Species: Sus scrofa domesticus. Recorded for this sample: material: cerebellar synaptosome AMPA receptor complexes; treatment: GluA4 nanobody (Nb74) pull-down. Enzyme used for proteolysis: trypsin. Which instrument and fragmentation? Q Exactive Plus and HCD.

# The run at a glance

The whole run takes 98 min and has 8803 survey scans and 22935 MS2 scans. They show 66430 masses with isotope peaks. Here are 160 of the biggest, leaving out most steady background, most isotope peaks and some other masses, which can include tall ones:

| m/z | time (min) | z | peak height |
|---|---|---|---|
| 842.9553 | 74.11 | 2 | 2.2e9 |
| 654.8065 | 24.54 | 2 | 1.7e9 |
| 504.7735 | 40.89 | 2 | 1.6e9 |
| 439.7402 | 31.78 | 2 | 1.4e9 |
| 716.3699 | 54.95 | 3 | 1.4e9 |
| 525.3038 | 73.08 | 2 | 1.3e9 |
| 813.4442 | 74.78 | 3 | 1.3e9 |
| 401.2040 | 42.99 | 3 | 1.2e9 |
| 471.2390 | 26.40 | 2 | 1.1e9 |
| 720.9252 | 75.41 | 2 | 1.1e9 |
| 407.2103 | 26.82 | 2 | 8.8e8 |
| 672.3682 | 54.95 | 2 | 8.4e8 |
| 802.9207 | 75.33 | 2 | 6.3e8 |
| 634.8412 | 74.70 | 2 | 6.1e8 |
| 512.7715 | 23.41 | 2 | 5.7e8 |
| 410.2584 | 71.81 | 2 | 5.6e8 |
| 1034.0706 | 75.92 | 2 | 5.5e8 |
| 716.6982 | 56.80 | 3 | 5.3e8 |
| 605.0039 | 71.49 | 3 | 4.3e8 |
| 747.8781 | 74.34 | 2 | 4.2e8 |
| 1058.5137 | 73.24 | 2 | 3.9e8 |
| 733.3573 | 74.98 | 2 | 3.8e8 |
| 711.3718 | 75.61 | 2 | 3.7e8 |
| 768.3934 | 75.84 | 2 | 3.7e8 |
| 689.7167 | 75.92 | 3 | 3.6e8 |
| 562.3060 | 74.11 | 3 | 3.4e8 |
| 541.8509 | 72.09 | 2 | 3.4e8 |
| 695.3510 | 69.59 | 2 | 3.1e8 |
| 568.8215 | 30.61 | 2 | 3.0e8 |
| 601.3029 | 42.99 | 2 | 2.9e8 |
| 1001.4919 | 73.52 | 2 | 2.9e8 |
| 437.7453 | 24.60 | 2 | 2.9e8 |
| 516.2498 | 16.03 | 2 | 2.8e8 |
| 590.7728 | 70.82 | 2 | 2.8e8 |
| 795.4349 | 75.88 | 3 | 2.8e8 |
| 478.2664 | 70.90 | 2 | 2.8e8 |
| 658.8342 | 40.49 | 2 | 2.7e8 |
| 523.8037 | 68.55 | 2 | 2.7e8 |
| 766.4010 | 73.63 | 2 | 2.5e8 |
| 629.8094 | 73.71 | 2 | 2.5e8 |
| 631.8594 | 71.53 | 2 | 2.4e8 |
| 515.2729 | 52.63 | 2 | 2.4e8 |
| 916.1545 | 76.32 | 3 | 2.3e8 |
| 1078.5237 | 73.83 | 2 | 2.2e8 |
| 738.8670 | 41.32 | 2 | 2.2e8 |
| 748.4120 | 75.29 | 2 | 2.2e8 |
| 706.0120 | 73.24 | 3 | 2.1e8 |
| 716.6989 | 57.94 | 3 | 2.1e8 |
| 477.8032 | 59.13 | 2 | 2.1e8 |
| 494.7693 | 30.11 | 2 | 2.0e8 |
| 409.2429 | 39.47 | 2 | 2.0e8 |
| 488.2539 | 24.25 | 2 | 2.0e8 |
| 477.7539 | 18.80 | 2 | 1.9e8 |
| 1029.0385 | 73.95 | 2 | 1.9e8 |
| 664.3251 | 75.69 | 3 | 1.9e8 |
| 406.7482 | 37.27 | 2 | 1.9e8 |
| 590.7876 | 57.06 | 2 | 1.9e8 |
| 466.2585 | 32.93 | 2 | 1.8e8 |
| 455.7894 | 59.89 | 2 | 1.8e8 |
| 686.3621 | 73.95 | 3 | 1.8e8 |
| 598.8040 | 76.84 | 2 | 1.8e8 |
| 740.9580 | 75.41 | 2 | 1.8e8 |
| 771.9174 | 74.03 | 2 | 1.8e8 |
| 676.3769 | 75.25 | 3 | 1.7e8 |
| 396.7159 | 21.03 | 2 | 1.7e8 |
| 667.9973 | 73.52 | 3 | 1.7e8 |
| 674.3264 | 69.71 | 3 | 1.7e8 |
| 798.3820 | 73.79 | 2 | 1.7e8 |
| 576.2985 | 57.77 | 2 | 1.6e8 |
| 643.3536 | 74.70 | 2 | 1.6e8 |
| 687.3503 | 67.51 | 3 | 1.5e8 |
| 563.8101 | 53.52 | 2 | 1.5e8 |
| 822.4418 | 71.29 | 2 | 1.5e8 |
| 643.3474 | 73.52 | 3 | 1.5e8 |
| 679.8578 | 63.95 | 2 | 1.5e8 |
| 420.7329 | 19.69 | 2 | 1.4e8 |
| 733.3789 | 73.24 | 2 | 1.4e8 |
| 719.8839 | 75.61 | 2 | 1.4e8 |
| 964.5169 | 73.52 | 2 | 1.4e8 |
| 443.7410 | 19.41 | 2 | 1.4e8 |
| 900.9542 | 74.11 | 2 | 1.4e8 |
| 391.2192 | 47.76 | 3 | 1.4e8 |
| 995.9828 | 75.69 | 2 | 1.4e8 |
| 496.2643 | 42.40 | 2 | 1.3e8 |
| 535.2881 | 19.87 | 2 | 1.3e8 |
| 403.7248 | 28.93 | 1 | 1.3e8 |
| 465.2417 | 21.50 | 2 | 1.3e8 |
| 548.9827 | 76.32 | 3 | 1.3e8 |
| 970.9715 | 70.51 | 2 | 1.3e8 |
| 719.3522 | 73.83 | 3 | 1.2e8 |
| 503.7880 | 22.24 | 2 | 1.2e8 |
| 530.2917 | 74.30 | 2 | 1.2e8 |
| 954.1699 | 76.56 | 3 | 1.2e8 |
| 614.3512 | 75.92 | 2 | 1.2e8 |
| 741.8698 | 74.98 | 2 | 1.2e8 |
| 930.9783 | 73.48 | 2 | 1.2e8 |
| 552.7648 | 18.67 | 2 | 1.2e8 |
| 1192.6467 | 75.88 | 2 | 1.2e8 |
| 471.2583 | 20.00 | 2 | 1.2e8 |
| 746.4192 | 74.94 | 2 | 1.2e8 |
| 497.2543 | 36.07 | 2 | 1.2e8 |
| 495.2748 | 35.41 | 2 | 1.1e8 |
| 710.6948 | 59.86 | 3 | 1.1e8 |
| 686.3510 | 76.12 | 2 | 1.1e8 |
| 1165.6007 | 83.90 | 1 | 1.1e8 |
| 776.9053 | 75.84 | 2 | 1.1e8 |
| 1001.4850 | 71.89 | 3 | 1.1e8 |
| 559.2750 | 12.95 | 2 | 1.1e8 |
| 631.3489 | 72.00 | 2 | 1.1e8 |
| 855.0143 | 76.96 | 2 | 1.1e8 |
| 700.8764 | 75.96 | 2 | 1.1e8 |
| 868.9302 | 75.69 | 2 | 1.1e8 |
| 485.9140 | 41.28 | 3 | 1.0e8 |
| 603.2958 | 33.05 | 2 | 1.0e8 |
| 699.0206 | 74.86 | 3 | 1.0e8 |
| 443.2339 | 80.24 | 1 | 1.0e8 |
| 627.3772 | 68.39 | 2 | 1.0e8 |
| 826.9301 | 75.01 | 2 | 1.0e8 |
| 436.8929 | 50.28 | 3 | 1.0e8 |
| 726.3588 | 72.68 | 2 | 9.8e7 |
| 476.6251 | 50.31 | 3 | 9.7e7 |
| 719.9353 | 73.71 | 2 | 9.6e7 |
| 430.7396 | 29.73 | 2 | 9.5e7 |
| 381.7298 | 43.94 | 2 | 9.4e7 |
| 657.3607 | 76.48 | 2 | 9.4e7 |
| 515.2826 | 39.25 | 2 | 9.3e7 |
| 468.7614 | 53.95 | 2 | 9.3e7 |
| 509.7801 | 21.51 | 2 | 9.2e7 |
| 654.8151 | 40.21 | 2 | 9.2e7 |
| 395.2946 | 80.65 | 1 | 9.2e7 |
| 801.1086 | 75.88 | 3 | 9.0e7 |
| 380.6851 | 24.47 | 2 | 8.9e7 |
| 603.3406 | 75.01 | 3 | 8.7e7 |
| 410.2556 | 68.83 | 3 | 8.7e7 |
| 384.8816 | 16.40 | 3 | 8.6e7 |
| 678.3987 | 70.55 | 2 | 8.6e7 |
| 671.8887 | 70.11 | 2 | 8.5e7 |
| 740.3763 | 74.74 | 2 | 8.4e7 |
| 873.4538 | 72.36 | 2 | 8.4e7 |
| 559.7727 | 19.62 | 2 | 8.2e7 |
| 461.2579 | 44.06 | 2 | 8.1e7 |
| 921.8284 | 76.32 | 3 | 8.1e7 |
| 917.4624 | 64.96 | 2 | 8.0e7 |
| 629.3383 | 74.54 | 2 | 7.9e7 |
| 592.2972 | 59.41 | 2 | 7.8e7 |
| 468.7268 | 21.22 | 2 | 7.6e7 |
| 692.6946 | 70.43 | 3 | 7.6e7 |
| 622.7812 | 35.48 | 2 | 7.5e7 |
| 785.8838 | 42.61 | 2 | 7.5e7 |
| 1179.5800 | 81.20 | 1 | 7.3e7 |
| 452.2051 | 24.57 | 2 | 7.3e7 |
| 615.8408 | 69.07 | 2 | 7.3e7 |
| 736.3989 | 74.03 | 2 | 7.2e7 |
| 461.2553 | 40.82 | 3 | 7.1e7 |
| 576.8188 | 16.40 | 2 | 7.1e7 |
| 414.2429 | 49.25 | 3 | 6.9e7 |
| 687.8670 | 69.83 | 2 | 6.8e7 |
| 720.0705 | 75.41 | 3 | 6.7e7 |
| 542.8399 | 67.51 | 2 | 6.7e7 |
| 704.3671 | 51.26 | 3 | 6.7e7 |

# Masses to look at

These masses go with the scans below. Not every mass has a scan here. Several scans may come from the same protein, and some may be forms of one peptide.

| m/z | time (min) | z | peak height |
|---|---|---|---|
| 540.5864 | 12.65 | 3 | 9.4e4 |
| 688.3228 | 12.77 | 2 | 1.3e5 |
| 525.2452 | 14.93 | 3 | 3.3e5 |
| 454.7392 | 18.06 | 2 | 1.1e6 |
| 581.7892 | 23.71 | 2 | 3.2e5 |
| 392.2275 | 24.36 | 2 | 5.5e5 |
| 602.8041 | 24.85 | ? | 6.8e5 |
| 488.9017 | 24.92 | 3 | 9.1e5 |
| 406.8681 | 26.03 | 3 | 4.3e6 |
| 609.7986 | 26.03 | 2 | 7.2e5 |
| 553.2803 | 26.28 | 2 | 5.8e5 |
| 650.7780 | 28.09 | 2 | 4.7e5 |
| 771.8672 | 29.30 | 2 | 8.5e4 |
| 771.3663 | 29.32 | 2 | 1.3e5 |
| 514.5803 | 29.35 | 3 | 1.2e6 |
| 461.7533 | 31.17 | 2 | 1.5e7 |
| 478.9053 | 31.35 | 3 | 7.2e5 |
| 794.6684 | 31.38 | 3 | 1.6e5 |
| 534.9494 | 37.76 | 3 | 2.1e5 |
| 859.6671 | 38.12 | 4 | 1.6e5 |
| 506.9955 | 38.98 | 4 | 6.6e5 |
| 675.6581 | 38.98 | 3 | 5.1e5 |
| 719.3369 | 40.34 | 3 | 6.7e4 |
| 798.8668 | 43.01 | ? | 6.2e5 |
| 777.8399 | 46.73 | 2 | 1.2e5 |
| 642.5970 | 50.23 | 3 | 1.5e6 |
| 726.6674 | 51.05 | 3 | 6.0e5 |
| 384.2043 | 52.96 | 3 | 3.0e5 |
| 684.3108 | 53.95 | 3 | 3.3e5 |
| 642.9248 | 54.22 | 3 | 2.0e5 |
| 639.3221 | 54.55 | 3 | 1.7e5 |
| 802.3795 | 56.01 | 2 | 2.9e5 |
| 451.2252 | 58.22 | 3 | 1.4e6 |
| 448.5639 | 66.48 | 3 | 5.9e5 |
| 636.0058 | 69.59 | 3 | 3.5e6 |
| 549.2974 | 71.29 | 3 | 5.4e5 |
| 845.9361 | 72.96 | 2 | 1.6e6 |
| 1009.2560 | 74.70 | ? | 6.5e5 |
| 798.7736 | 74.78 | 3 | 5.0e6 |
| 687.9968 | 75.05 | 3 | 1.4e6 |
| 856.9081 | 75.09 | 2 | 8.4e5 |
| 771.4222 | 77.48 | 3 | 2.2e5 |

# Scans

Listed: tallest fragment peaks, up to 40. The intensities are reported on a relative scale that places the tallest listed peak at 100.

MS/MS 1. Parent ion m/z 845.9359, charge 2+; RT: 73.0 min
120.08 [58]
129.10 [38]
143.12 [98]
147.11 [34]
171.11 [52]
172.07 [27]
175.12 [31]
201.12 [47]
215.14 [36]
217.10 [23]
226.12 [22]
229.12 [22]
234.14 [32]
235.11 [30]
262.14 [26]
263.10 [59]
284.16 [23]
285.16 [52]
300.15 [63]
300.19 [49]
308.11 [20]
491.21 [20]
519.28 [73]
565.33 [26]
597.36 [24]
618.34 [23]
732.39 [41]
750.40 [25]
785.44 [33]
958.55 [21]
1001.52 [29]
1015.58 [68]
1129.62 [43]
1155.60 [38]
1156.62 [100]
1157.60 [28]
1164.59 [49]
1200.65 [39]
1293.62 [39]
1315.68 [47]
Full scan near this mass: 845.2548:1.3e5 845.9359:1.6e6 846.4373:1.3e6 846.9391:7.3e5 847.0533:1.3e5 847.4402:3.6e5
Proposed peptide: GNILEYDTPESLLAR
Estimated probability: 0.99
Source protein: ATP binding cassette subfamily C member 9 (ABCC9, A0A8D1KIP7)
Annotation: 175.12: y1, 785.44: y7, 1001.52: y9, 1164.59: y10, 1293.62: y11, 172.07: b2, 285.16: b3

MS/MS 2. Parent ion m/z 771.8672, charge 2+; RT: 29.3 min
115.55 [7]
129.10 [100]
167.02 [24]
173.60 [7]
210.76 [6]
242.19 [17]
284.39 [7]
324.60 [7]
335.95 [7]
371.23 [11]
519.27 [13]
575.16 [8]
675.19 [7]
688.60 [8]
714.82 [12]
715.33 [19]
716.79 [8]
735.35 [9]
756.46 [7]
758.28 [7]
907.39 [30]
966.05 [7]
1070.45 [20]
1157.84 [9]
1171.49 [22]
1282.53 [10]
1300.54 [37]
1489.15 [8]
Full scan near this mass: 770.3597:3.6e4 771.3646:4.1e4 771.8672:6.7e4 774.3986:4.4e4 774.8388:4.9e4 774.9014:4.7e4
Proposed peptide: IKETYGDTDAIC[Carbamidomethyl]R isolated at M+1
Estimated probability: 0.99
Source protein: Calcium-transporting ATPase (A0A480NJD5)
Annotation: 519.27: y4, 735.35: y6, 907.39: y8, 1070.45: y9, 1171.49: y10, 1300.54: y11, 714.82: y12^2, 242.19: b2, 371.23: b3, 1282.53: y11-18, 715.33: y12^2 13C

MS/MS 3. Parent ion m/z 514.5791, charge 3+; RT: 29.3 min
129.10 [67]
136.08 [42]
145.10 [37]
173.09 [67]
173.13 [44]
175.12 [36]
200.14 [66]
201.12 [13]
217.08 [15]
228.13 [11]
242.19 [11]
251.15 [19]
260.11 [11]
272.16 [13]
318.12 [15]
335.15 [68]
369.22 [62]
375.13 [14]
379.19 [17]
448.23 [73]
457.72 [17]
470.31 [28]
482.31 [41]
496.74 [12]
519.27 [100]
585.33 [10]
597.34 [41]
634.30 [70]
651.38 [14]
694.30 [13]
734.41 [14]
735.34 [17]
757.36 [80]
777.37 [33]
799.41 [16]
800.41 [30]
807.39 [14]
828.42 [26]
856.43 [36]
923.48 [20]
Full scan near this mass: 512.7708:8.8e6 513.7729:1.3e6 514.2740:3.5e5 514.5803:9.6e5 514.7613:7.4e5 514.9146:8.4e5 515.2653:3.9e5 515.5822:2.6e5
Proposed peptide: IKETYGDTDAIC[Carbamidomethyl]R
Estimated probability: 0.98
Source protein: Calcium-transporting ATPase (A0A480NJD5)
Annotation: 175.12: y1, 335.15: y2, 448.23: y3, 519.27: y4, 634.30: y5, 735.34: y6, 242.19: b2, 807.39: b7, 318.12: y2-17, 136.08: Imm-Y

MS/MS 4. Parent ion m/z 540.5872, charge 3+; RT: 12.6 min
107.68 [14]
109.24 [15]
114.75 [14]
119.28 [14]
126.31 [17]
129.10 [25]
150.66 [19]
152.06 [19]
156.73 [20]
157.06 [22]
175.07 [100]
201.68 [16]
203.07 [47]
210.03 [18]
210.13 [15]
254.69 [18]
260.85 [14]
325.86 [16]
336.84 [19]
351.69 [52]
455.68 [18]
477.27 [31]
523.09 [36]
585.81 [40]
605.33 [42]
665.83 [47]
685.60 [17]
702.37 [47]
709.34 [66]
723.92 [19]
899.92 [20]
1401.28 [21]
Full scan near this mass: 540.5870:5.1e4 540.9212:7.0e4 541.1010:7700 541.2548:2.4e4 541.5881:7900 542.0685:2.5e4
Proposed peptide: DSSC[Carbamidomethyl]GRPGTPGAASTAK
Estimated probability: 0.90
Source protein: Cyclic nucleotide-binding domain-containing protein (HCN2, A0A8D1VDB6)
Annotation: 477.27: y5, 605.33: y7, 702.37: y8, 351.69: y8^2, 585.81: y13^2, 665.83: y14^2, 709.34: y15^2, 203.07: b2, 129.10: y1-18, 175.07: a2

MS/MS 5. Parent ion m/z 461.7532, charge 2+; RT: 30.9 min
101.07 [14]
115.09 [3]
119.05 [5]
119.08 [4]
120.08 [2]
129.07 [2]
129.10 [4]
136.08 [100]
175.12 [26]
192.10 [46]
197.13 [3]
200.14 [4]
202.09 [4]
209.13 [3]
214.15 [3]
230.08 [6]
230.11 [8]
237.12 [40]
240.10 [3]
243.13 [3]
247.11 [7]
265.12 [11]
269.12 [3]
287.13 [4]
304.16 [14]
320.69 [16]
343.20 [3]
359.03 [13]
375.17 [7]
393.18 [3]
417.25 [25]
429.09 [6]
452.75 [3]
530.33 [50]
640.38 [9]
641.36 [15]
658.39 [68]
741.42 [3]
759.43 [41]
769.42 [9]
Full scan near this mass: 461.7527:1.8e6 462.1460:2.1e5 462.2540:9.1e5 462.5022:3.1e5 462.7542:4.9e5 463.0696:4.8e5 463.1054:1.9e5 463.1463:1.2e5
Proposed peptide: YTQEILR
Estimated probability: 0.70
Source protein: Coiled-coil domain containing 78 (CCDC78, A0A5G2QEV3), if the peptide is right
Annotation: 175.12: y1, 530.33: y4, 658.39: y5, 759.43: y6, 265.12: b2, 393.18: b3, 640.38: y5-18, 641.36: y5-17, 320.69: y5-18^2, 741.42: y6-18, 247.11: b2-18, 375.17: b3-18, 237.12: a2, 452.75: precursor-18^2, 230.11: internal-TQ, 243.13: internal-EI, 101.07: Imm-Q, 136.08: Imm-Y

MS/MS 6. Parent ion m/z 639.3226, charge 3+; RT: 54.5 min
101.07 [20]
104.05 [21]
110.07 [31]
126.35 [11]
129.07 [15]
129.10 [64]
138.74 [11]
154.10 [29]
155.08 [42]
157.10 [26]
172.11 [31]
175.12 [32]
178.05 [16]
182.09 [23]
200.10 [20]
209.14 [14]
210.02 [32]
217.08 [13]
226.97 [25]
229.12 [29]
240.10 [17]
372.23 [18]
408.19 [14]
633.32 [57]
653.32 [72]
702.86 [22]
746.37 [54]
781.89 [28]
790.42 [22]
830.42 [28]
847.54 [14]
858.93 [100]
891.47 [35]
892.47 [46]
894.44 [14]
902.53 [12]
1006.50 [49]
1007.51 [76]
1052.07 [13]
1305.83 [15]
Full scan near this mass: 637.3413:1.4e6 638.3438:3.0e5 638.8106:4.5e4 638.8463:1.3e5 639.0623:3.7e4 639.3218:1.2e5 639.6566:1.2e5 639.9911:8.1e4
Proposed peptide: QAGPASVPLRTEEEFER
Estimated probability: 0.99
Source protein: Protein disulfide-isomerase (A0A4X1VB26)
Annotation: 175.12: y1, 653.32: y10^2, 702.86: y11^2, 746.37: y12^2, 781.89: y13^2, 830.42: y14^2, 858.93: y15^2, 894.44: y16^2, 200.10: b2, 182.09: b2-18, 240.10: b3-17, 408.19: b5-17, 101.07: a1, 172.11: a2, 633.32: precursor-18^3, 129.07: internal-AG, 155.08: internal-GP

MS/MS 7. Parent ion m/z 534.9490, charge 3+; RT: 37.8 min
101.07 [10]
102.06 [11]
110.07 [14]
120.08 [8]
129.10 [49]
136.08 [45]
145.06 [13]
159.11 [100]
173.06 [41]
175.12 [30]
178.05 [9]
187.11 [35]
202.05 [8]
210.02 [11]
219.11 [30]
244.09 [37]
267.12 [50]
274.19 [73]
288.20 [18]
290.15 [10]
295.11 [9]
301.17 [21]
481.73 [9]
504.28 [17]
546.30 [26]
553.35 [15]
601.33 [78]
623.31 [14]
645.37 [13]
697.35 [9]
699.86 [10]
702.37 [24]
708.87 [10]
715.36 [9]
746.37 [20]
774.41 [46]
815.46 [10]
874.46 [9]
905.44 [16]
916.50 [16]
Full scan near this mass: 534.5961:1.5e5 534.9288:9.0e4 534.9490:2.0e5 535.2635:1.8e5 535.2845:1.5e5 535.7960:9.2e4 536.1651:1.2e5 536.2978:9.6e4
Proposed peptide: SVEGGKETLTPSELR
Estimated probability: 0.99
Source protein: Protein S100-A14 (S100A14, F1SFV3)
Annotation: 175.12: y1, 288.20: y2, 504.28: y4, 601.33: y5, 301.17: y5^2, 702.37: y6, 815.46: y7, 916.50: y8, 708.87: y13^2, 187.11: b2, 699.86: y13-18^2, 159.11: a2, 244.09: internal-EGG, 102.06: Imm-E

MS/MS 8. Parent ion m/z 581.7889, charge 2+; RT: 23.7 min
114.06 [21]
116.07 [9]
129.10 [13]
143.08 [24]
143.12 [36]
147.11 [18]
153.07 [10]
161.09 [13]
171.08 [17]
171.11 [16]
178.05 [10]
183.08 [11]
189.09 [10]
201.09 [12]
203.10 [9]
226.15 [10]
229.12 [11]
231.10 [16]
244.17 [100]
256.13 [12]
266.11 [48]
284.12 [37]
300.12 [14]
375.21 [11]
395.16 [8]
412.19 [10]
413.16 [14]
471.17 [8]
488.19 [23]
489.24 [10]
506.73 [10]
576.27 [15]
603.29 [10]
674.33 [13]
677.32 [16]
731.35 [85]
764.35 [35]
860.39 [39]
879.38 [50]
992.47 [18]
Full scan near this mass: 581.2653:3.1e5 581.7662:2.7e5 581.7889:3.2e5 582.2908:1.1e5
Proposed peptide: GIIDSTSGEQR
Estimated probability: 0.99
Source protein: a variant or close relative of Calcium-transporting ATPase (A0A480NJD5)
Annotation: 489.24: y4, 576.27: y5, 677.32: y6, 764.35: y7, 879.38: y8, 992.47: y9, 171.11: b2, 674.33: b7, 731.35: b8, 860.39: b9, 143.12: a2

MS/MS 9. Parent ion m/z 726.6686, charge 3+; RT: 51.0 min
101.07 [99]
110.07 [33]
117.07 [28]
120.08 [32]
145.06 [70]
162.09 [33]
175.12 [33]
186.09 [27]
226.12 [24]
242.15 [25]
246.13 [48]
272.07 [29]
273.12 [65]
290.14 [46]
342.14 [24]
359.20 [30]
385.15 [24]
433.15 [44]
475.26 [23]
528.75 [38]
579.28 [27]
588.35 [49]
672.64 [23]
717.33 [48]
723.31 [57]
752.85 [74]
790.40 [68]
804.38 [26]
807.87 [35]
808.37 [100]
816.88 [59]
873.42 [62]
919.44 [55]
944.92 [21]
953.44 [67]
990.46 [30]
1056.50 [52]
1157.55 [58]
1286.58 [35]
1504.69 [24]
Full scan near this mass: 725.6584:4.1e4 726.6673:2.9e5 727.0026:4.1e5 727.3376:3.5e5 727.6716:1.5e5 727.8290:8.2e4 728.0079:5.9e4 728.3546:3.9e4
Proposed peptide: SGQC[Carbamidomethyl]IQAFETHESDINSVR
Estimated probability: 0.99
Source protein: Guanine nucleotide-binding protein subunit beta-5 (GNB5, A0A4X1T578)
Annotation: 175.12: y1, 475.26: y4, 588.35: y5, 790.40: y7, 919.44: y8, 1056.50: y9, 528.75: y9^2, 1157.55: y10, 579.28: y10^2, 1286.58: y11, 717.33: y12^2, 1504.69: y13, 752.85: y13^2, 816.88: y14^2, 873.42: y15^2, 953.44: y16^2, 145.06: b2, 273.12: b3, 433.15: b4, 807.87: y14-18^2, 808.37: y14-17^2, 944.92: y16-17^2, 117.07: a2, 186.09: internal-GQ, 242.15: internal-IQ, 101.07: Imm-Q, 110.07: Imm-H, 120.08: Imm-F

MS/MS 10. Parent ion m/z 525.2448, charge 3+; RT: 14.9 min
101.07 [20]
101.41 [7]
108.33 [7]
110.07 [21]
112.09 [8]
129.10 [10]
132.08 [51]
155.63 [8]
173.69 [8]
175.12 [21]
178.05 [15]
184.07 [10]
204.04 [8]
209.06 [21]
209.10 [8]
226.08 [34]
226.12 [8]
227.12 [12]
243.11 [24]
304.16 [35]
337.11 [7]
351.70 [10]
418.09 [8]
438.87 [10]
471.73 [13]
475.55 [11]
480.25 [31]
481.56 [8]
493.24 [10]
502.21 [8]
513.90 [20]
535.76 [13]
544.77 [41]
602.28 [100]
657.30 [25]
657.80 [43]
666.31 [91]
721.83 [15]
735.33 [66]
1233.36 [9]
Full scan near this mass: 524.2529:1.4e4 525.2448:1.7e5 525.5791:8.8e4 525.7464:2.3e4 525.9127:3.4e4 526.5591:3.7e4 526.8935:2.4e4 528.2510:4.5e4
Proposed peptide: NQQDEQERIEER
Estimated probability: 0.99
Source protein: Ankyrin-2 (A0A8D0VKG4)
Annotation: 175.12: y1, 304.16: y2, 351.70: y5^2, 480.25: y7^2, 544.77: y8^2, 602.28: y9^2, 666.31: y10^2, 243.11: b2, 471.73: y7-17^2, 535.76: y8-18^2, 657.30: y10-18^2, 657.80: y10-17^2, 721.83: y11-17^2, 226.08: b2-17, 101.07: Imm-Q, 112.09: Imm-R-17

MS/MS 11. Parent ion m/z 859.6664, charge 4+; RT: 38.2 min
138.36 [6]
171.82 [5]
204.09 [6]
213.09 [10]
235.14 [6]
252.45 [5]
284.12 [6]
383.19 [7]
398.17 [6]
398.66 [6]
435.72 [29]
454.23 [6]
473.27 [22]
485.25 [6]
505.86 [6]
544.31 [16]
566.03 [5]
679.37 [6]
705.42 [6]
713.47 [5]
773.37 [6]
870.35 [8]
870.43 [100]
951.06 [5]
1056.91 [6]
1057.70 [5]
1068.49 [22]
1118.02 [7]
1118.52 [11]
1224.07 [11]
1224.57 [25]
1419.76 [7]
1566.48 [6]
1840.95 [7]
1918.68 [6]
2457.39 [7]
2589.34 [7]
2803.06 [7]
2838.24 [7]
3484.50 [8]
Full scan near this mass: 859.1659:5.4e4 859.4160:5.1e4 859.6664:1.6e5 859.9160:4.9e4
Proposed peptide: GPVEAKPEC[Carbamidomethyl]QETETKPAPADVETVPNDAPQTK isolated at M+2
Estimated probability: 0.90
Source protein: Neural cell adhesion molecule 1 (A0A480I4J3)
Annotation: 473.27: y4, 544.31: y5, 773.37: y7, 870.43: y8, 435.72: y8^2, 485.25: y9^2, 383.19: b4, 454.23: b5, 679.37: b7, 1068.49: b20^2, 1118.02: b21^2, 1224.07: b23-18^2, 1224.57: b23-17^2, 284.12: internal-PAD, 398.17: internal-PNDA, 1118.52: b21^2 13C

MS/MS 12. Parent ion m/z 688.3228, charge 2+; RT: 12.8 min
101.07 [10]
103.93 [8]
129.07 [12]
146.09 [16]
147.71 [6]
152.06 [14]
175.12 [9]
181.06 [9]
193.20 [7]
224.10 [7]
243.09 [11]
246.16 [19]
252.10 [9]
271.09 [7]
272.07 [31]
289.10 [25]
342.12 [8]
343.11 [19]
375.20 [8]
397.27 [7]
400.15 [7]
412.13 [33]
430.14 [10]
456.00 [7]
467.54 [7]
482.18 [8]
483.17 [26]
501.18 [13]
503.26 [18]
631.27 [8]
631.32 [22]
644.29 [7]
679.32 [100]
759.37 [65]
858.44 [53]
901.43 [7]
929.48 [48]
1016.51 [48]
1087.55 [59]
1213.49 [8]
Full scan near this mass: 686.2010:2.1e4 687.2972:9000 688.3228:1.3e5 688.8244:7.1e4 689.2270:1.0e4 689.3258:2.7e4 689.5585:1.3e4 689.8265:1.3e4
Proposed peptide: QC[Carbamidomethyl]ASAVQQQEAR
Estimated probability: 0.99
Source protein: Nesprin-1 (A0A480VIL0)
Annotation: 175.12: y1, 246.16: y2, 375.20: y3, 503.26: y4, 631.32: y5, 759.37: y6, 858.44: y7, 929.48: y8, 1016.51: y9, 1087.55: y10, 289.10: b2, 271.09: b2-18, 272.07: b2-17, 342.12: b3-18, 343.11: b3-17, 430.14: b4-17, 501.18: b5-17, 101.07: a1, 679.32: precursor-18^2

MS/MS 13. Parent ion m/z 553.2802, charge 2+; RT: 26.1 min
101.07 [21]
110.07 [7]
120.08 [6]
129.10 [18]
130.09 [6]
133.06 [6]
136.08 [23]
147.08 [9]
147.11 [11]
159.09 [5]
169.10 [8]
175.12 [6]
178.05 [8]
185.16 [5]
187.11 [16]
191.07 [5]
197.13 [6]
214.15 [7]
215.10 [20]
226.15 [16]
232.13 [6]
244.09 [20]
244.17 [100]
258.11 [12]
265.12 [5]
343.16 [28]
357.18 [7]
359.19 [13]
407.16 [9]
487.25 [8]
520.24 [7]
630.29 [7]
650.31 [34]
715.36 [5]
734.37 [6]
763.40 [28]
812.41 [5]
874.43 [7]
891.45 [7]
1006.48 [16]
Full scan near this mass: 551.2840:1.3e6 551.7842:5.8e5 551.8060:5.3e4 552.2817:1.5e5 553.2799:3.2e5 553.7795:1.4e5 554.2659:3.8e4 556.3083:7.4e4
Proposed peptide: VDQLYQDPK
Estimated probability: 0.99
Source protein: Alpha-1,4 glucan phosphorylase (A0A8D1LWN5)
Annotation: 147.11: y1, 244.17: y2, 359.19: y3, 487.25: y4, 650.31: y5, 763.40: y6, 891.45: y7, 1006.48: y8, 215.10: b2, 343.16: b3, 129.10: y1-18, 130.09: y1-17, 226.15: y2-18, 874.43: y7-17, 187.11: a2, 244.09: internal-DQ, 357.18: internal-DQL, 407.16: internal-YQD, 520.24: internal-DQLY, 101.07: Imm-Q, 136.08: Imm-Y

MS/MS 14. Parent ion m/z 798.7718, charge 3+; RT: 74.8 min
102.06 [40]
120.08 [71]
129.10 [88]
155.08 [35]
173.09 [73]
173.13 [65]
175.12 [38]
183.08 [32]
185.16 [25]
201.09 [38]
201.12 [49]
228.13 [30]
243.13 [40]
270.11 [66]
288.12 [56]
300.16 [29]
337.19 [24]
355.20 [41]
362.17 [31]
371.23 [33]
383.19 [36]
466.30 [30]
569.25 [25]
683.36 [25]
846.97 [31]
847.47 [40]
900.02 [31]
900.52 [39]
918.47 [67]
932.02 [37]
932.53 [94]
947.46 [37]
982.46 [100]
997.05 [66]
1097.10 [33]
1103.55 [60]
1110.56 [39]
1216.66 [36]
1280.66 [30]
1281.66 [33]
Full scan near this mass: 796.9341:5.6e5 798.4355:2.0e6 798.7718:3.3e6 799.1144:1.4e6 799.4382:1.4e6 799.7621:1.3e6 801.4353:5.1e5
Proposed peptide: EASLEGLVTIVGLKPETM[Oxidation]YAVR isolated at M+2
Estimated probability: 0.90
Source protein: Neural cell adhesion molecule 1 (A0A480I4J3)
Annotation: 175.12: y1, 982.46: y8, 1110.56: y9, 1280.66: y11, 846.97: y15^2, 932.02: y17^2, 201.09: b2, 288.12: b3, 918.47: y8-64, 1216.66: y11-64, 900.02: y17-64^2, 183.08: b2-18, 270.11: b3-18, 383.19: b4-18, 569.25: b6-18, 102.06: a1, 173.09: a2, 300.16: internal-LEG, 337.19: internal-KPE-18, 355.20: internal-KPE, 371.23: internal-GLVT, 847.47: y15^2 13C, 900.52: y17-64^2 13C, 932.53: y17^2 13C, 1281.66: y11 13C

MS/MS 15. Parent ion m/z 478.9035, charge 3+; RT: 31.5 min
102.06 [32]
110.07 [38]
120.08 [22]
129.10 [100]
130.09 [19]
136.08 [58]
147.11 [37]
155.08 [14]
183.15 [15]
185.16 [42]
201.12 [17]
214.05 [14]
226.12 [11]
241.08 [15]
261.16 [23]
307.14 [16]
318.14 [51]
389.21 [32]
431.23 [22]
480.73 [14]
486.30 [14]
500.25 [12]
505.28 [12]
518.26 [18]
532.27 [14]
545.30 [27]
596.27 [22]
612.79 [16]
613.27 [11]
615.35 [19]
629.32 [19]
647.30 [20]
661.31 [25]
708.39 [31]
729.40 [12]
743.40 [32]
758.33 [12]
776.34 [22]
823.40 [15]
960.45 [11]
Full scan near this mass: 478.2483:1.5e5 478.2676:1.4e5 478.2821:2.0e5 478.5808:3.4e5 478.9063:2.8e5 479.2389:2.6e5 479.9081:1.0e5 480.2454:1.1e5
Proposed peptide: LPTYHNLSM[Oxidation]SQK
Estimated probability: 0.90
Source protein: NADH-ubiquinone oxidoreductase chain 5 (MT-ND5, Q9TDR1)
Annotation: 147.11: y1, 596.27: y5, 823.40: y7, 960.45: y8, 480.73: y8^2, 612.79: y10^2, 661.31: y11^2, 129.10: y1-18, 130.09: y1-17, 532.27: y5-64, 629.32: y11-64^2, 183.15: a2, 613.27: internal-PTYHN, 110.07: Imm-H, 136.08: Imm-Y

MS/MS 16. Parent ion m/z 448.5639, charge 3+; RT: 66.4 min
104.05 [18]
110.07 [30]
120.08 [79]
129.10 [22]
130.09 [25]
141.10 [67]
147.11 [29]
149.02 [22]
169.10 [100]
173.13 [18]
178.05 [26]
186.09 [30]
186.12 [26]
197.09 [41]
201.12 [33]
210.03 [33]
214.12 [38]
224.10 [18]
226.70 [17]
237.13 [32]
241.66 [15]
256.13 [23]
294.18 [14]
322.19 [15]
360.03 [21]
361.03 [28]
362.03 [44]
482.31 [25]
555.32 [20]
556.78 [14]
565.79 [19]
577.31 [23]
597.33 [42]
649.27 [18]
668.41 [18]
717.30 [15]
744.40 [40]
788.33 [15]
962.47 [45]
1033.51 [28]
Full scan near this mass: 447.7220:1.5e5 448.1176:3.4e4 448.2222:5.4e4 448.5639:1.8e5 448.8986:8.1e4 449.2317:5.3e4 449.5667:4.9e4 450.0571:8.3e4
Proposed peptide: VNPASMFDVHVK
Estimated probability: 0.99
Source protein: Alpha-1,4 glucan phosphorylase (A0A8D1LWN5)
Annotation: 147.11: y1, 482.31: y4, 241.66: y4^2, 597.33: y5, 744.40: y6, 962.47: y8, 1033.51: y9, 565.79: y10^2, 214.12: b2, 129.10: y1-18, 130.09: y1-17, 556.78: y10-18^2, 197.09: b2-17, 186.12: a2, 141.10: internal-PA-28, 169.10: internal-PA, 237.13: internal-VH, 256.13: internal-PAS, 649.27: internal-PASMFD, 104.05: Imm-M, 110.07: Imm-H, 120.08: Imm-F

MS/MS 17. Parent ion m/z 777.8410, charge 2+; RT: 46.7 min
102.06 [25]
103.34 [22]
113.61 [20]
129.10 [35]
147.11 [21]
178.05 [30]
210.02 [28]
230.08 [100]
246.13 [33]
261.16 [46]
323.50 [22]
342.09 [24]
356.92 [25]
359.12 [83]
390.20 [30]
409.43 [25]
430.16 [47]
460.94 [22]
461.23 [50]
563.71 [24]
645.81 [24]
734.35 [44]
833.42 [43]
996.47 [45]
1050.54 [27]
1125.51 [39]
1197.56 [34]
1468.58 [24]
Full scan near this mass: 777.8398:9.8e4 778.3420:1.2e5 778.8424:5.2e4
Proposed peptide: NDEAEYVC[Carbamidomethyl]IAENK
Estimated probability: 0.99
Source protein: Neural cell adhesion molecule 1 (A0A480I4J3)
Annotation: 147.11: y1, 261.16: y2, 390.20: y3, 461.23: y4, 734.35: y6, 833.42: y7, 996.47: y8, 1125.51: y9, 230.08: b2, 359.12: b3, 430.16: b4, 129.10: y1-18, 342.09: b3-17, 102.06: Imm-E

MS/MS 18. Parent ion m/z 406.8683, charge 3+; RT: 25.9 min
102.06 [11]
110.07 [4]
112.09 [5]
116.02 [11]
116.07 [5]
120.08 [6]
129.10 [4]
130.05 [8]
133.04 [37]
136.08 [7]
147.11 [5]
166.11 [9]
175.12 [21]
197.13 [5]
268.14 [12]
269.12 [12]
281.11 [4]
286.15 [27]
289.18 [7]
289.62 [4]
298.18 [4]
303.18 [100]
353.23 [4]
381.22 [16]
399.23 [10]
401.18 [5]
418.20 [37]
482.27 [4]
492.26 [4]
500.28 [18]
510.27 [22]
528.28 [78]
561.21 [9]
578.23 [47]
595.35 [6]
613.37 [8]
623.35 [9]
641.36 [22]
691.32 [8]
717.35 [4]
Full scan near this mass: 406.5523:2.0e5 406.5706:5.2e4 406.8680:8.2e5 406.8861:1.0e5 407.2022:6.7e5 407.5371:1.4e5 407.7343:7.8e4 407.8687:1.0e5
Proposed peptide: ERLELC[Carbamidomethyl]DQR
Estimated probability: 0.99
Source protein: Ubiquinol-cytochrome c reductase hinge protein (UQCRH, A0A4X1WAN4)
Annotation: 175.12: y1, 303.18: y2, 418.20: y3, 578.23: y4, 289.62: y4^2, 691.32: y5, 286.15: b2, 399.23: b3, 528.28: b4, 641.36: b5, 401.18: y3-17, 561.21: y4-17, 281.11: y4-17^2, 268.14: b2-18, 269.12: b2-17, 381.22: b3-18, 510.27: b4-18, 623.35: b5-18, 102.06: a1, 500.28: a4, 613.37: a5, 112.09: Imm-R-17, 133.04: Imm-C(cam)

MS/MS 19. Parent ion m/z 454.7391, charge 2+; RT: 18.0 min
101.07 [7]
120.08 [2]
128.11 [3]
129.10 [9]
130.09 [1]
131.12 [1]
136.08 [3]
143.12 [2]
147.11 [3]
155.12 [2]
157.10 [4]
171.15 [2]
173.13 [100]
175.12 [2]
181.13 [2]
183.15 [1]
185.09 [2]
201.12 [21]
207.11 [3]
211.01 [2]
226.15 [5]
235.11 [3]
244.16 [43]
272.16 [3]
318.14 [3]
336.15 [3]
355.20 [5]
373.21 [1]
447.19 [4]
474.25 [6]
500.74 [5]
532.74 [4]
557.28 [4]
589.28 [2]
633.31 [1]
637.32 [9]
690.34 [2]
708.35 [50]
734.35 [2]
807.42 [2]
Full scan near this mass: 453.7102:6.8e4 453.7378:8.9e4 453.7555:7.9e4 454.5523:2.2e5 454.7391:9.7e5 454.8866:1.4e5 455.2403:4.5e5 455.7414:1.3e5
Proposed peptide: TVAYTEPK
Estimated probability: 0.99
Source protein: Protein disulfide-isomerase (A0A4X1VB26)
Annotation: 147.11: y1, 244.16: y2, 373.21: y3, 474.25: y4, 637.32: y5, 708.35: y6, 807.42: y7, 201.12: b2, 272.16: b3, 129.10: y1-18, 130.09: y1-17, 226.15: y2-18, 355.20: y3-18, 690.34: y6-18, 173.13: a2, 207.11: internal-AY-28, 235.11: internal-AY, 318.14: internal-AYT-18, 336.15: internal-AYT, 136.08: Imm-Y

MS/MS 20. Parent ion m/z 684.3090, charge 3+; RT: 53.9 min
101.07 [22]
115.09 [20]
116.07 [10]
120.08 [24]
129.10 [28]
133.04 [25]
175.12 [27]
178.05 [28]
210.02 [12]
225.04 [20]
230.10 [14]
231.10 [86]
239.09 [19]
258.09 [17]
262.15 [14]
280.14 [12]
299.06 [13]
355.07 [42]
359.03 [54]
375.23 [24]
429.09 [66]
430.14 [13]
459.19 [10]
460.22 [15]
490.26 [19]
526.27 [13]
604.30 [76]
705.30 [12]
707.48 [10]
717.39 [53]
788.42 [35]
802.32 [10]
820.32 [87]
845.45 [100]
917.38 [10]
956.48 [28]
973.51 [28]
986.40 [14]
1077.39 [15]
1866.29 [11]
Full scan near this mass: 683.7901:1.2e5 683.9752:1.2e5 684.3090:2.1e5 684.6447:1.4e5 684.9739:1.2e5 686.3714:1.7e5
Proposed peptide: KFDGPC[Carbamidomethyl]DPC[Carbamidomethyl]QGALNDLSR isolated at M+1
Estimated probability: 0.99
Source protein: Agrin (A0A8D0T2Q1)
Annotation: 175.12: y1, 262.15: y2, 375.23: y3, 490.26: y4, 604.30: y5, 717.39: y6, 788.42: y7, 845.45: y8, 973.51: y9, 705.30: b6, 820.32: b7, 917.38: b8, 459.19: b8^2, 956.48: y9-17, 802.32: b7-18, 230.10: internal-PC[Carbamidomethyl]-28, 258.09: internal-PC[Carbamidomethyl], 430.14: internal-DGPC[Carbamidomethyl], 101.07: Imm-Q, 120.08: Imm-F, 133.04: Imm-C(cam)

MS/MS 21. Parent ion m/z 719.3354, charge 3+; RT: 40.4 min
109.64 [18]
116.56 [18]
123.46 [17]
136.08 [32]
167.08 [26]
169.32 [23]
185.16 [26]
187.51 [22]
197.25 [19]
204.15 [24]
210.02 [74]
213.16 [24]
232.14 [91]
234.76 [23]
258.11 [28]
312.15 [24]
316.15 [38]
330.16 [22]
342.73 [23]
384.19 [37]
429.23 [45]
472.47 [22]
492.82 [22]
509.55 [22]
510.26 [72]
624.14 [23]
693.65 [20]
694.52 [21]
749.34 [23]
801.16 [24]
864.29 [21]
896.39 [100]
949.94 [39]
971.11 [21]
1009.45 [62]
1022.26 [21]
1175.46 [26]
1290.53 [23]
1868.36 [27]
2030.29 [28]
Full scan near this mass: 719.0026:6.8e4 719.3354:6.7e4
Proposed peptide: no peptide assigned

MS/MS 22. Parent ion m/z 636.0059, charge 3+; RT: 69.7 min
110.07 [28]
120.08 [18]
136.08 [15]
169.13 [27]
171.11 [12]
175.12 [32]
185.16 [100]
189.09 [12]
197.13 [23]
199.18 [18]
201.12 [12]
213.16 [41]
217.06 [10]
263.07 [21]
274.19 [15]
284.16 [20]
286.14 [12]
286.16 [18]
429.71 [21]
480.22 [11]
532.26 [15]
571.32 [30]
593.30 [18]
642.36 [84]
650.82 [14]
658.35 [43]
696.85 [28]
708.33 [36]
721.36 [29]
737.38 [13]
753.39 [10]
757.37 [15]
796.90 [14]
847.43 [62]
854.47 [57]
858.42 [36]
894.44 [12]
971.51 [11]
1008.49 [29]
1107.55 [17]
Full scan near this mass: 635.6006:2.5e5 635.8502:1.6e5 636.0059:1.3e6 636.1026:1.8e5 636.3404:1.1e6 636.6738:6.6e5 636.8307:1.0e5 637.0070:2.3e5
Proposed peptide: LVTSIGDIVNHDPVVGDR
Estimated probability: 0.99
Source protein: Alpha-1,4 glucan phosphorylase (A0A8D1LWN5)
Annotation: 175.12: y1, 642.36: y6, 894.44: y8, 1008.49: y9, 1107.55: y10, 696.85: y13^2, 753.39: y14^2, 796.90: y15^2, 847.43: y16^2, 213.16: b2, 185.16: a2, 169.13: internal-PV-28, 171.11: internal-IG, 189.09: internal-TS, 197.13: internal-PV, 201.12: internal-VT, 286.14: internal-IGD, 110.07: Imm-H

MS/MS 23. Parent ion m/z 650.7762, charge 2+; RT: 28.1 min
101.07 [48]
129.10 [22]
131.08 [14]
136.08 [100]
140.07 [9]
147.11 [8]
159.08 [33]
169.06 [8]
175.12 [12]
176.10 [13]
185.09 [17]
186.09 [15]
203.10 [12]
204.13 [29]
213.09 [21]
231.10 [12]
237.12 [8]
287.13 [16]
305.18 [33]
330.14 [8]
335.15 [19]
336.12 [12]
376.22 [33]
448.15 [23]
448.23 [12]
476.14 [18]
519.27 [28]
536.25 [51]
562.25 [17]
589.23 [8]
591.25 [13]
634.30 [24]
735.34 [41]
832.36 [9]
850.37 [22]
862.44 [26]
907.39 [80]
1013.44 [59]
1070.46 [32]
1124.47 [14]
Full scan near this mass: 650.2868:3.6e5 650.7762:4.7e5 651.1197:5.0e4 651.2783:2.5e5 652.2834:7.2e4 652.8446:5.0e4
Against scan 3, this peptide measures about 241.18 Da lighter. The peaks in common include that scan's y1, y2, y3, y4, y5 and y6.
Proposed peptide: ETYGDTDAIC[Carbamidomethyl]R
Estimated probability: 0.99
Source protein: Calcium-transporting ATPase (A0A480NJD5)
Annotation: 175.12: y1, 335.15: y2, 448.23: y3, 519.27: y4, 634.30: y5, 735.34: y6, 850.37: y7, 907.39: y8, 1070.46: y9, 231.10: b2, 832.36: y7-18, 213.09: b2-18, 203.10: a2, 336.12: internal-YGD, 136.08: Imm-Y

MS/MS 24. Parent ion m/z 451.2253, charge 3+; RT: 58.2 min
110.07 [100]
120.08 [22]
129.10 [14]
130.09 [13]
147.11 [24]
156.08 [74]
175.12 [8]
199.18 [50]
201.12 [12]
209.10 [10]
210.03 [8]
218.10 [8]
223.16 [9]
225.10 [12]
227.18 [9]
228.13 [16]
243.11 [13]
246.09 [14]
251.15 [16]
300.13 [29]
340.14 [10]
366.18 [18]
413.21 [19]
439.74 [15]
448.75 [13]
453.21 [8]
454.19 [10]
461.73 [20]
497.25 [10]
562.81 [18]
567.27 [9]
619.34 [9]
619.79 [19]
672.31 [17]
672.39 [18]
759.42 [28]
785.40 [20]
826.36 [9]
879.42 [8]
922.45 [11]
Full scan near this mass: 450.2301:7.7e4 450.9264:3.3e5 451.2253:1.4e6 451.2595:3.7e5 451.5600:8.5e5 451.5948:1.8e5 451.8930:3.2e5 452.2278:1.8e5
Proposed peptide: INMAHLC[Carbamidomethyl]VIGSH
Estimated probability: 0.99
Source protein: Alpha-1,4 glucan phosphorylase (A0A8D1LWN5)
Annotation: 156.08: y1, 243.11: y2, 300.13: y3, 413.21: y4, 672.31: y6, 785.40: y7, 922.45: y8, 461.73: y8^2, 497.25: y9^2, 619.79: y11^2, 228.13: b2, 567.27: b5, 225.10: y2-18, 209.10: internal-AH, 218.10: internal-NM-28, 223.16: internal-HL-28, 246.09: internal-NM, 251.15: internal-HL, 340.14: internal-MAH, 454.19: internal-NMAH, 110.07: Imm-H

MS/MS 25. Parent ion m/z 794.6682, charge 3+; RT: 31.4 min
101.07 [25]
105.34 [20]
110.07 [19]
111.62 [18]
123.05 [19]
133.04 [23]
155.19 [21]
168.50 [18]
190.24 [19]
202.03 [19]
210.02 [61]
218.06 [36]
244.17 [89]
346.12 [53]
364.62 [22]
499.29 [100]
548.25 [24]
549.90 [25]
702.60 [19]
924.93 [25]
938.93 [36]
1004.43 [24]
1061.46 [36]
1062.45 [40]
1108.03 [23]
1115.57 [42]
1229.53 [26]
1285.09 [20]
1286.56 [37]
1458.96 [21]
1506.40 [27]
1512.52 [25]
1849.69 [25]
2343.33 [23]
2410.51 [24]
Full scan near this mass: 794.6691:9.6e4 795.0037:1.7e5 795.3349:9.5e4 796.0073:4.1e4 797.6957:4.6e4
Proposed peptide: C[Carbamidomethyl]GQC[Carbamidomethyl]PDGHALGPAGC[Carbamidomethyl]ETDPSAPK
Estimated probability: 0.90
Source protein: Agrin (A0A8D0T2Q1)
Annotation: 244.17: y2, 499.29: y5, 1004.43: y9, 1061.46: y10, 1229.53: y12, 1286.56: y13, 938.93: y19^2, 218.06: b2, 346.12: b3, 133.04: a1, 101.07: Imm-Q, 110.07: Imm-H, 1062.45: y10 13C

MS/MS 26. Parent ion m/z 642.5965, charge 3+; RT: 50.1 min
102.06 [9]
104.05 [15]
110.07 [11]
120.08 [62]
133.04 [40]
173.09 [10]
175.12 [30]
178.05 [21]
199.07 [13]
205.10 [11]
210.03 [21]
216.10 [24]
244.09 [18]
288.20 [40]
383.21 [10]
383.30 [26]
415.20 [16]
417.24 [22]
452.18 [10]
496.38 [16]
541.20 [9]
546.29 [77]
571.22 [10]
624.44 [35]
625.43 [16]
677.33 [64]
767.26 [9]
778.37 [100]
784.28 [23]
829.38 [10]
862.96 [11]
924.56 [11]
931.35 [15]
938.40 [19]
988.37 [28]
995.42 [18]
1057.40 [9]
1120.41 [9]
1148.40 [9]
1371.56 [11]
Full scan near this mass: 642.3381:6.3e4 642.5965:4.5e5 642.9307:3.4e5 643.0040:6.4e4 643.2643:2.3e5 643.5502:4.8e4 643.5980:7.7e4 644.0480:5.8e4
Proposed peptide: NESSHGGDFGC[Carbamidomethyl]TMEELR
Estimated probability: 0.99
Source protein: Calcium-transporting ATPase (A0A480NJD5)
Annotation: 175.12: y1, 288.20: y2, 417.24: y3, 546.29: y4, 677.33: y5, 778.37: y6, 938.40: y7, 995.42: y8, 1371.56: y12, 244.09: b2, 784.28: b8, 931.35: b9, 988.37: b10, 1148.40: b11, 767.26: b8-17, 216.10: a2, 1120.41: a11, 102.06: Imm-E, 104.05: Imm-M, 110.07: Imm-H, 120.08: Imm-F, 133.04: Imm-C(cam)

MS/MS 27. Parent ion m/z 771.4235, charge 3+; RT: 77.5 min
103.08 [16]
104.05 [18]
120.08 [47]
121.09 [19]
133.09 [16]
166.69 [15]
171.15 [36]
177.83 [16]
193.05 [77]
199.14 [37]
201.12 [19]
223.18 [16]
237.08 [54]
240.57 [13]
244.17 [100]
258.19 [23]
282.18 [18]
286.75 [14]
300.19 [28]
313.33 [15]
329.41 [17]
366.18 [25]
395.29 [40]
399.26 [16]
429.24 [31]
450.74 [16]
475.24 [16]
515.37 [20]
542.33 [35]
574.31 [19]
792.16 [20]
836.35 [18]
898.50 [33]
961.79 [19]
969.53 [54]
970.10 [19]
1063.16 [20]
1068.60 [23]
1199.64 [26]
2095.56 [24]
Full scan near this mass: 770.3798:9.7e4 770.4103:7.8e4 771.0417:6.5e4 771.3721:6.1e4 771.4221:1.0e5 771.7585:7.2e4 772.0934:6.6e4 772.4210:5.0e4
Proposed peptide: VVTVLEEPFVMVAENILGQPK
Estimated probability: 0.99
Source protein: Glutamate receptor (GRID1, F1SEP5)
Annotation: 244.17: y2, 429.24: y4, 542.33: y5, 898.50: y8, 969.53: y9, 1068.60: y10, 1199.64: y11, 199.14: b2, 300.19: b3, 399.26: b4, 282.18: b3-18, 171.15: a2, 201.12: internal-VT, 104.05: Imm-M, 120.08: Imm-F

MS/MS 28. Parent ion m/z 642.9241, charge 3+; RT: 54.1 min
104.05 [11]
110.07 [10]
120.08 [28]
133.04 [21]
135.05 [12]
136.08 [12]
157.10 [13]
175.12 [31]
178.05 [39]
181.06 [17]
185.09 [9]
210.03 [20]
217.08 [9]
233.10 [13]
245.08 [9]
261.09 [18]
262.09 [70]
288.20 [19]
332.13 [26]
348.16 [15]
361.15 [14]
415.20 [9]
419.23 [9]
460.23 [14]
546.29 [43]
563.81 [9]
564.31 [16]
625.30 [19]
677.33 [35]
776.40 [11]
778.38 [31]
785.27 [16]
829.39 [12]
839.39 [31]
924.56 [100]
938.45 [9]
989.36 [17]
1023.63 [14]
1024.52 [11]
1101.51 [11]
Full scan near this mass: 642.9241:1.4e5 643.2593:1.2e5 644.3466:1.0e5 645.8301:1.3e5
Against scan 26, the neutral mass is about 0.98 Da heavier. Shared peaks include that scan's y1, y2, y4, y5 and y6. Moved by the same mass: scan 26's b2 to 245.08, b8 to 785.27, b10 to 989.36.
Proposed peptide: N[Deamidated]ESSHGGDFGC[Carbamidomethyl]TMEELR
Estimated probability: 0.98
Source protein: Calcium-transporting ATPase (A0A480NJD5)
Annotation: 175.12: y1, 288.20: y2, 546.29: y4, 677.33: y5, 778.38: y6, 245.08: b2, 785.27: b8, 989.36: b10, 217.08: a2, 104.05: Imm-M, 110.07: Imm-H, 120.08: Imm-F, 133.04: Imm-C(cam)

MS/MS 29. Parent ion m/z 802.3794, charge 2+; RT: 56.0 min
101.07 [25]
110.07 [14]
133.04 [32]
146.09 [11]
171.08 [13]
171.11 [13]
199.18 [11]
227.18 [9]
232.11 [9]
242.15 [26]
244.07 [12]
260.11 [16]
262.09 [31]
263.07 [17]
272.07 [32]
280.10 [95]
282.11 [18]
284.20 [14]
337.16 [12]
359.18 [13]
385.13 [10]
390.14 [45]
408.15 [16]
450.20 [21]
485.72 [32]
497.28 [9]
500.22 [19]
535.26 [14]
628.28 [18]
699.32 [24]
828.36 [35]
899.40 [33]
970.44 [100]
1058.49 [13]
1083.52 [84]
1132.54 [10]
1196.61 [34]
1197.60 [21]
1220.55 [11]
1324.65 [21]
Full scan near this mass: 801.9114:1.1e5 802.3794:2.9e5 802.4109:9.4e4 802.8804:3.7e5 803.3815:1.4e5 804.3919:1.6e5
Proposed peptide: AAGHYQAEAALLQC[Carbamidomethyl]T
Estimated probability: 0.99
Source protein: Beta-galactosidase (lacZ, P00722, Escherichia coli)
Annotation: 280.10: y2, 408.15: y3, 337.16: b4, 500.22: b5, 628.28: b6, 699.32: b7, 828.36: b8, 899.40: b9, 450.20: b9^2, 970.44: b10, 485.72: b10^2, 1083.52: b11, 1196.61: b12, 1324.65: b13, 262.09: y2-18, 390.14: y3-18, 199.18: internal-LL-28, 227.18: internal-LL, 242.15: internal-LQ, 101.07: Imm-Q, 110.07: Imm-H, 133.04: Imm-C(cam)

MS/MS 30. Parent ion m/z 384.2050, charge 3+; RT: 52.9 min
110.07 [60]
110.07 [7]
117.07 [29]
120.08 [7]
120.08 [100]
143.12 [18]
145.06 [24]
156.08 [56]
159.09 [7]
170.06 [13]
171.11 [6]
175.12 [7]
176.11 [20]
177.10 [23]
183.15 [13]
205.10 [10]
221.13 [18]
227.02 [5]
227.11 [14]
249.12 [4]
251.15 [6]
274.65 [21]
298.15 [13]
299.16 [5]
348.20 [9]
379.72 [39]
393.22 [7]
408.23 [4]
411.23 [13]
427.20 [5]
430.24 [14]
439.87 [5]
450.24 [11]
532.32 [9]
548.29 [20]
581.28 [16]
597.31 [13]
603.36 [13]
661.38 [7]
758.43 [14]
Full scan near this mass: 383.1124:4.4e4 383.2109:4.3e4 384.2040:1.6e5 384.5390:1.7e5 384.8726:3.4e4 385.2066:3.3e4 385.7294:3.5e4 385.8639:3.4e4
Proposed peptide: SGFTPLHIAAH
Estimated probability: 0.99
Source protein: Ankyrin-2 (A0A8D0VKG4)
Annotation: 156.08: y1, 227.11: y2, 298.15: y3, 411.23: y4, 548.29: y5, 274.65: y5^2, 661.38: y6, 758.43: y7, 379.72: y7^2, 430.24: y8^2, 145.06: b2, 393.22: y4-18, 117.07: a2, 177.10: internal-GF-28, 205.10: internal-GF, 221.13: internal-FT-28, 249.12: internal-FT, 251.15: internal-LH, 348.20: internal-PLH, 532.32: internal-PLHIA, 603.36: internal-PLHIAA, 110.07: Imm-H, 120.08: Imm-F

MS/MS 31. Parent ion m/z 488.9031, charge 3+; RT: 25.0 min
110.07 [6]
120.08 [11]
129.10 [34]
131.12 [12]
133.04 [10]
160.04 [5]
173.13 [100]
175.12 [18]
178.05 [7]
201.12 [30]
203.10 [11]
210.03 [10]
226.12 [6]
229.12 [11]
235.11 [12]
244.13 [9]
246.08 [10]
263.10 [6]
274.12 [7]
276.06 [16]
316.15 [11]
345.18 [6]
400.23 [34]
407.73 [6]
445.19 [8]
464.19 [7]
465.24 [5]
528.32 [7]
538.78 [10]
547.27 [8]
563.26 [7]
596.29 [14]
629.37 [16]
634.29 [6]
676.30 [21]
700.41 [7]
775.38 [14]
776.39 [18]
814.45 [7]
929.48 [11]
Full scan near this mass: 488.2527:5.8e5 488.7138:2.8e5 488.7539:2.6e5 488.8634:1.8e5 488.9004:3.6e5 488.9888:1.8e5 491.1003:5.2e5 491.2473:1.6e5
Proposed peptide: IC[Carbamidomethyl]DFDNATKPQR
Estimated probability: 0.99
Source protein: Peroxisomal multifunctional enzyme type 2 (A0A8D1VGU5)
Annotation: 175.12: y1, 400.23: y3, 528.32: y4, 629.37: y5, 700.41: y6, 814.45: y7, 407.73: y7^2, 929.48: y8, 465.24: y8^2, 538.78: y9^2, 596.29: y10^2, 676.30: y11^2, 274.12: b2, 120.08: Imm-F, 133.04: Imm-C(cam)

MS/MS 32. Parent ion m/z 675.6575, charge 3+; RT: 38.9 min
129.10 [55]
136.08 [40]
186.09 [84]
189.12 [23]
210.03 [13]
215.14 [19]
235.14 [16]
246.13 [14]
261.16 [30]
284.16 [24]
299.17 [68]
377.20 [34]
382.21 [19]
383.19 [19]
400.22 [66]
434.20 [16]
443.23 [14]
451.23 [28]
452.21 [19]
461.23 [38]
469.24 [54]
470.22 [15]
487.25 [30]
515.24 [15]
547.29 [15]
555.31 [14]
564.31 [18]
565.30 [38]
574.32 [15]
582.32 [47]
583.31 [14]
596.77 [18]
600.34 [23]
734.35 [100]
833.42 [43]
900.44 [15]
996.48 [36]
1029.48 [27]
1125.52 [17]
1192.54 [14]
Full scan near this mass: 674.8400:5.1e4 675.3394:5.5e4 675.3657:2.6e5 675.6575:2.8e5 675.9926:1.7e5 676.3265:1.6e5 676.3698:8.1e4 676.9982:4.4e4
Compared with scan 17, the neutral mass is about 470.28 Da heavier. Shared peaks include that scan's y2, y4, y6, y7, y8 and y9. Shifted by that mass: that scan's b4 to 900.44 (b8 here).
Proposed peptide: KVDKNDEAEYVC[Carbamidomethyl]IAENK
Estimated probability: 0.90
Source protein: Neural cell adhesion molecule 1 (A0A480I4J3)
Annotation: 261.16: y2, 461.23: y4, 574.32: y5, 734.35: y6, 833.42: y7, 996.48: y8, 1125.52: y9, 900.44: b8, 1029.48: b9, 515.24: b9^2, 1192.54: b10, 596.77: b10^2, 129.10: y1-18, 136.08: Imm-Y

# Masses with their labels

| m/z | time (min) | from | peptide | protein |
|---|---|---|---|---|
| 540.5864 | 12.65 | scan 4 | DSSC[Carbamidomethyl]GRPGTPGAASTAK | HCN2 |
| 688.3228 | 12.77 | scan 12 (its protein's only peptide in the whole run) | QC[Carbamidomethyl]ASAVQQQEAR | Nesprin-1 (A0A480VIL0) (rests on one peptide) |
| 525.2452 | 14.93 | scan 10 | NQQDEQERIEER | Ankyrin-2 (A0A8D0VKG4) |
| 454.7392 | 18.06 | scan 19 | TVAYTEPK | Protein disulfide-isomerase (A0A4X1VB26) |
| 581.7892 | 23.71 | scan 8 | GIIDSTSGEQR | a variant or close relative of Calcium-transporting ATPase (A0A480NJD5) |
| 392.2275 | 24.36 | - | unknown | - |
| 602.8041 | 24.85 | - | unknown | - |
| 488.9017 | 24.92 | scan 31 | IC[Carbamidomethyl]DFDNATKPQR | Peroxisomal multifunctional enzyme type 2 (A0A8D1VGU5) |
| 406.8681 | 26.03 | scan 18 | ERLELC[Carbamidomethyl]DQR | UQCRH |
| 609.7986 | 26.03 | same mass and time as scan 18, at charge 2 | ERLELC[Carbamidomethyl]DQR | UQCRH |
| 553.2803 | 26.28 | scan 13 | VDQLYQDPK | Alpha-1,4 glucan phosphorylase (A0A8D1LWN5) |
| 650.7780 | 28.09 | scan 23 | ETYGDTDAIC[Carbamidomethyl]R | Calcium-transporting ATPase (A0A480NJD5) |
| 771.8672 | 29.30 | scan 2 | IKETYGDTDAIC[Carbamidomethyl]R isolated at M+1 | Calcium-transporting ATPase (A0A480NJD5) |
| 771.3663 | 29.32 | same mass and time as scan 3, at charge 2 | IKETYGDTDAIC[Carbamidomethyl]R | Calcium-transporting ATPase (A0A480NJD5) |
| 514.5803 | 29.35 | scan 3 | IKETYGDTDAIC[Carbamidomethyl]R | Calcium-transporting ATPase (A0A480NJD5) |
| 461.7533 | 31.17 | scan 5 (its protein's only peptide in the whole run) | YTQEILR (uncertain) | CCDC78, if the peptide is right (rests on one peptide) |
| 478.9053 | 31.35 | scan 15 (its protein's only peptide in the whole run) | LPTYHNLSM[Oxidation]SQK | MT-ND5 (rests on one peptide) |
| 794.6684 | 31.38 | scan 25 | C[Carbamidomethyl]GQC[Carbamidomethyl]PDGHALGPAGC[Carbamidomethyl]ETDPSAPK | Agrin (A0A8D0T2Q1) |
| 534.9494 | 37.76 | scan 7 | SVEGGKETLTPSELR | S100A14 |
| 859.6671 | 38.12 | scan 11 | GPVEAKPEC[Carbamidomethyl]QETETKPAPADVETVPNDAPQTK isolated at M+2 | Neural cell adhesion molecule 1 (A0A480I4J3) |
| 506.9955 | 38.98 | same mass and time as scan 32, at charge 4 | KVDKNDEAEYVC[Carbamidomethyl]IAENK | Neural cell adhesion molecule 1 (A0A480I4J3) |
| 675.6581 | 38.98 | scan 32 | KVDKNDEAEYVC[Carbamidomethyl]IAENK | Neural cell adhesion molecule 1 (A0A480I4J3) |
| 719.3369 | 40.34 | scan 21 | unknown | - |
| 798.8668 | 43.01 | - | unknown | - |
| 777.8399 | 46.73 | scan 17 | NDEAEYVC[Carbamidomethyl]IAENK | Neural cell adhesion molecule 1 (A0A480I4J3) |
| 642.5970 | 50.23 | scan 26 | NESSHGGDFGC[Carbamidomethyl]TMEELR | Calcium-transporting ATPase (A0A480NJD5) |
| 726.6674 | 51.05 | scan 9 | SGQC[Carbamidomethyl]IQAFETHESDINSVR | GNB5 |
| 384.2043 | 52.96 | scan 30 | SGFTPLHIAAH | Ankyrin-2 (A0A8D0VKG4) |
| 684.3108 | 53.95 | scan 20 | KFDGPC[Carbamidomethyl]DPC[Carbamidomethyl]QGALNDLSR isolated at M+1 | Agrin (A0A8D0T2Q1) |
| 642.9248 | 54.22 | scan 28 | N[Deamidated]ESSHGGDFGC[Carbamidomethyl]TMEELR | Calcium-transporting ATPase (A0A480NJD5) |
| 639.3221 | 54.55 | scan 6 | QAGPASVPLRTEEEFER | Protein disulfide-isomerase (A0A4X1VB26) |
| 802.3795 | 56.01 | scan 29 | AAGHYQAEAALLQC[Carbamidomethyl]T | lacZ |
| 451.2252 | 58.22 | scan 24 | INMAHLC[Carbamidomethyl]VIGSH | Alpha-1,4 glucan phosphorylase (A0A8D1LWN5) |
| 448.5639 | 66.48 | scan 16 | VNPASMFDVHVK | Alpha-1,4 glucan phosphorylase (A0A8D1LWN5) |
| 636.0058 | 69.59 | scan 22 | LVTSIGDIVNHDPVVGDR | Alpha-1,4 glucan phosphorylase (A0A8D1LWN5) |
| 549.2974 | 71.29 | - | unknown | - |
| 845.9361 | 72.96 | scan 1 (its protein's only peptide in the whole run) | GNILEYDTPESLLAR | ABCC9 (rests on one peptide) |
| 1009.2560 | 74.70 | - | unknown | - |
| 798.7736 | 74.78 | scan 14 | EASLEGLVTIVGLKPETM[Oxidation]YAVR isolated at M+2 | Neural cell adhesion molecule 1 (A0A480I4J3) |
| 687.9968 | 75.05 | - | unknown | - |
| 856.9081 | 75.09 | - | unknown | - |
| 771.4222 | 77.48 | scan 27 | VVTVLEEPFVMVAENILGQPK | GRID1 |

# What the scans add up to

- Scans 2, 3, 8, 23, 26 and 28: 4 peptides of Calcium-transporting ATPase (A0A480NJD5) or of its close relatives.
- Scans 6 and 19: 2 peptides of Protein disulfide-isomerase (A0A4X1VB26). These scans cover residues 131-147 and 219-226 of its 505 residues.
- Scans 10 and 30: 2 peptides of Ankyrin-2 (A0A8D0VKG4). These scans cover residues 97-107 and 1353-1364 of its 1840 residues.
- Scans 11, 14, 17 and 32: 4 peptides of Neural cell adhesion molecule 1 (A0A480I4J3). These scans cover residues 275-291, 553-574 and 810-841 of its 847 residues.
- Scans 13, 16, 22 and 24: 4 peptides of Alpha-1,4 glucan phosphorylase (A0A8D1LWN5). These scans cover residues 438-449, 556-567, 621-638 and 786-794 of its 841 residues.
- Scans 20 and 25: 2 peptides of Agrin (A0A8D0T2Q1). These scans cover residues 317-334 and 882-904 of its 2109 residues.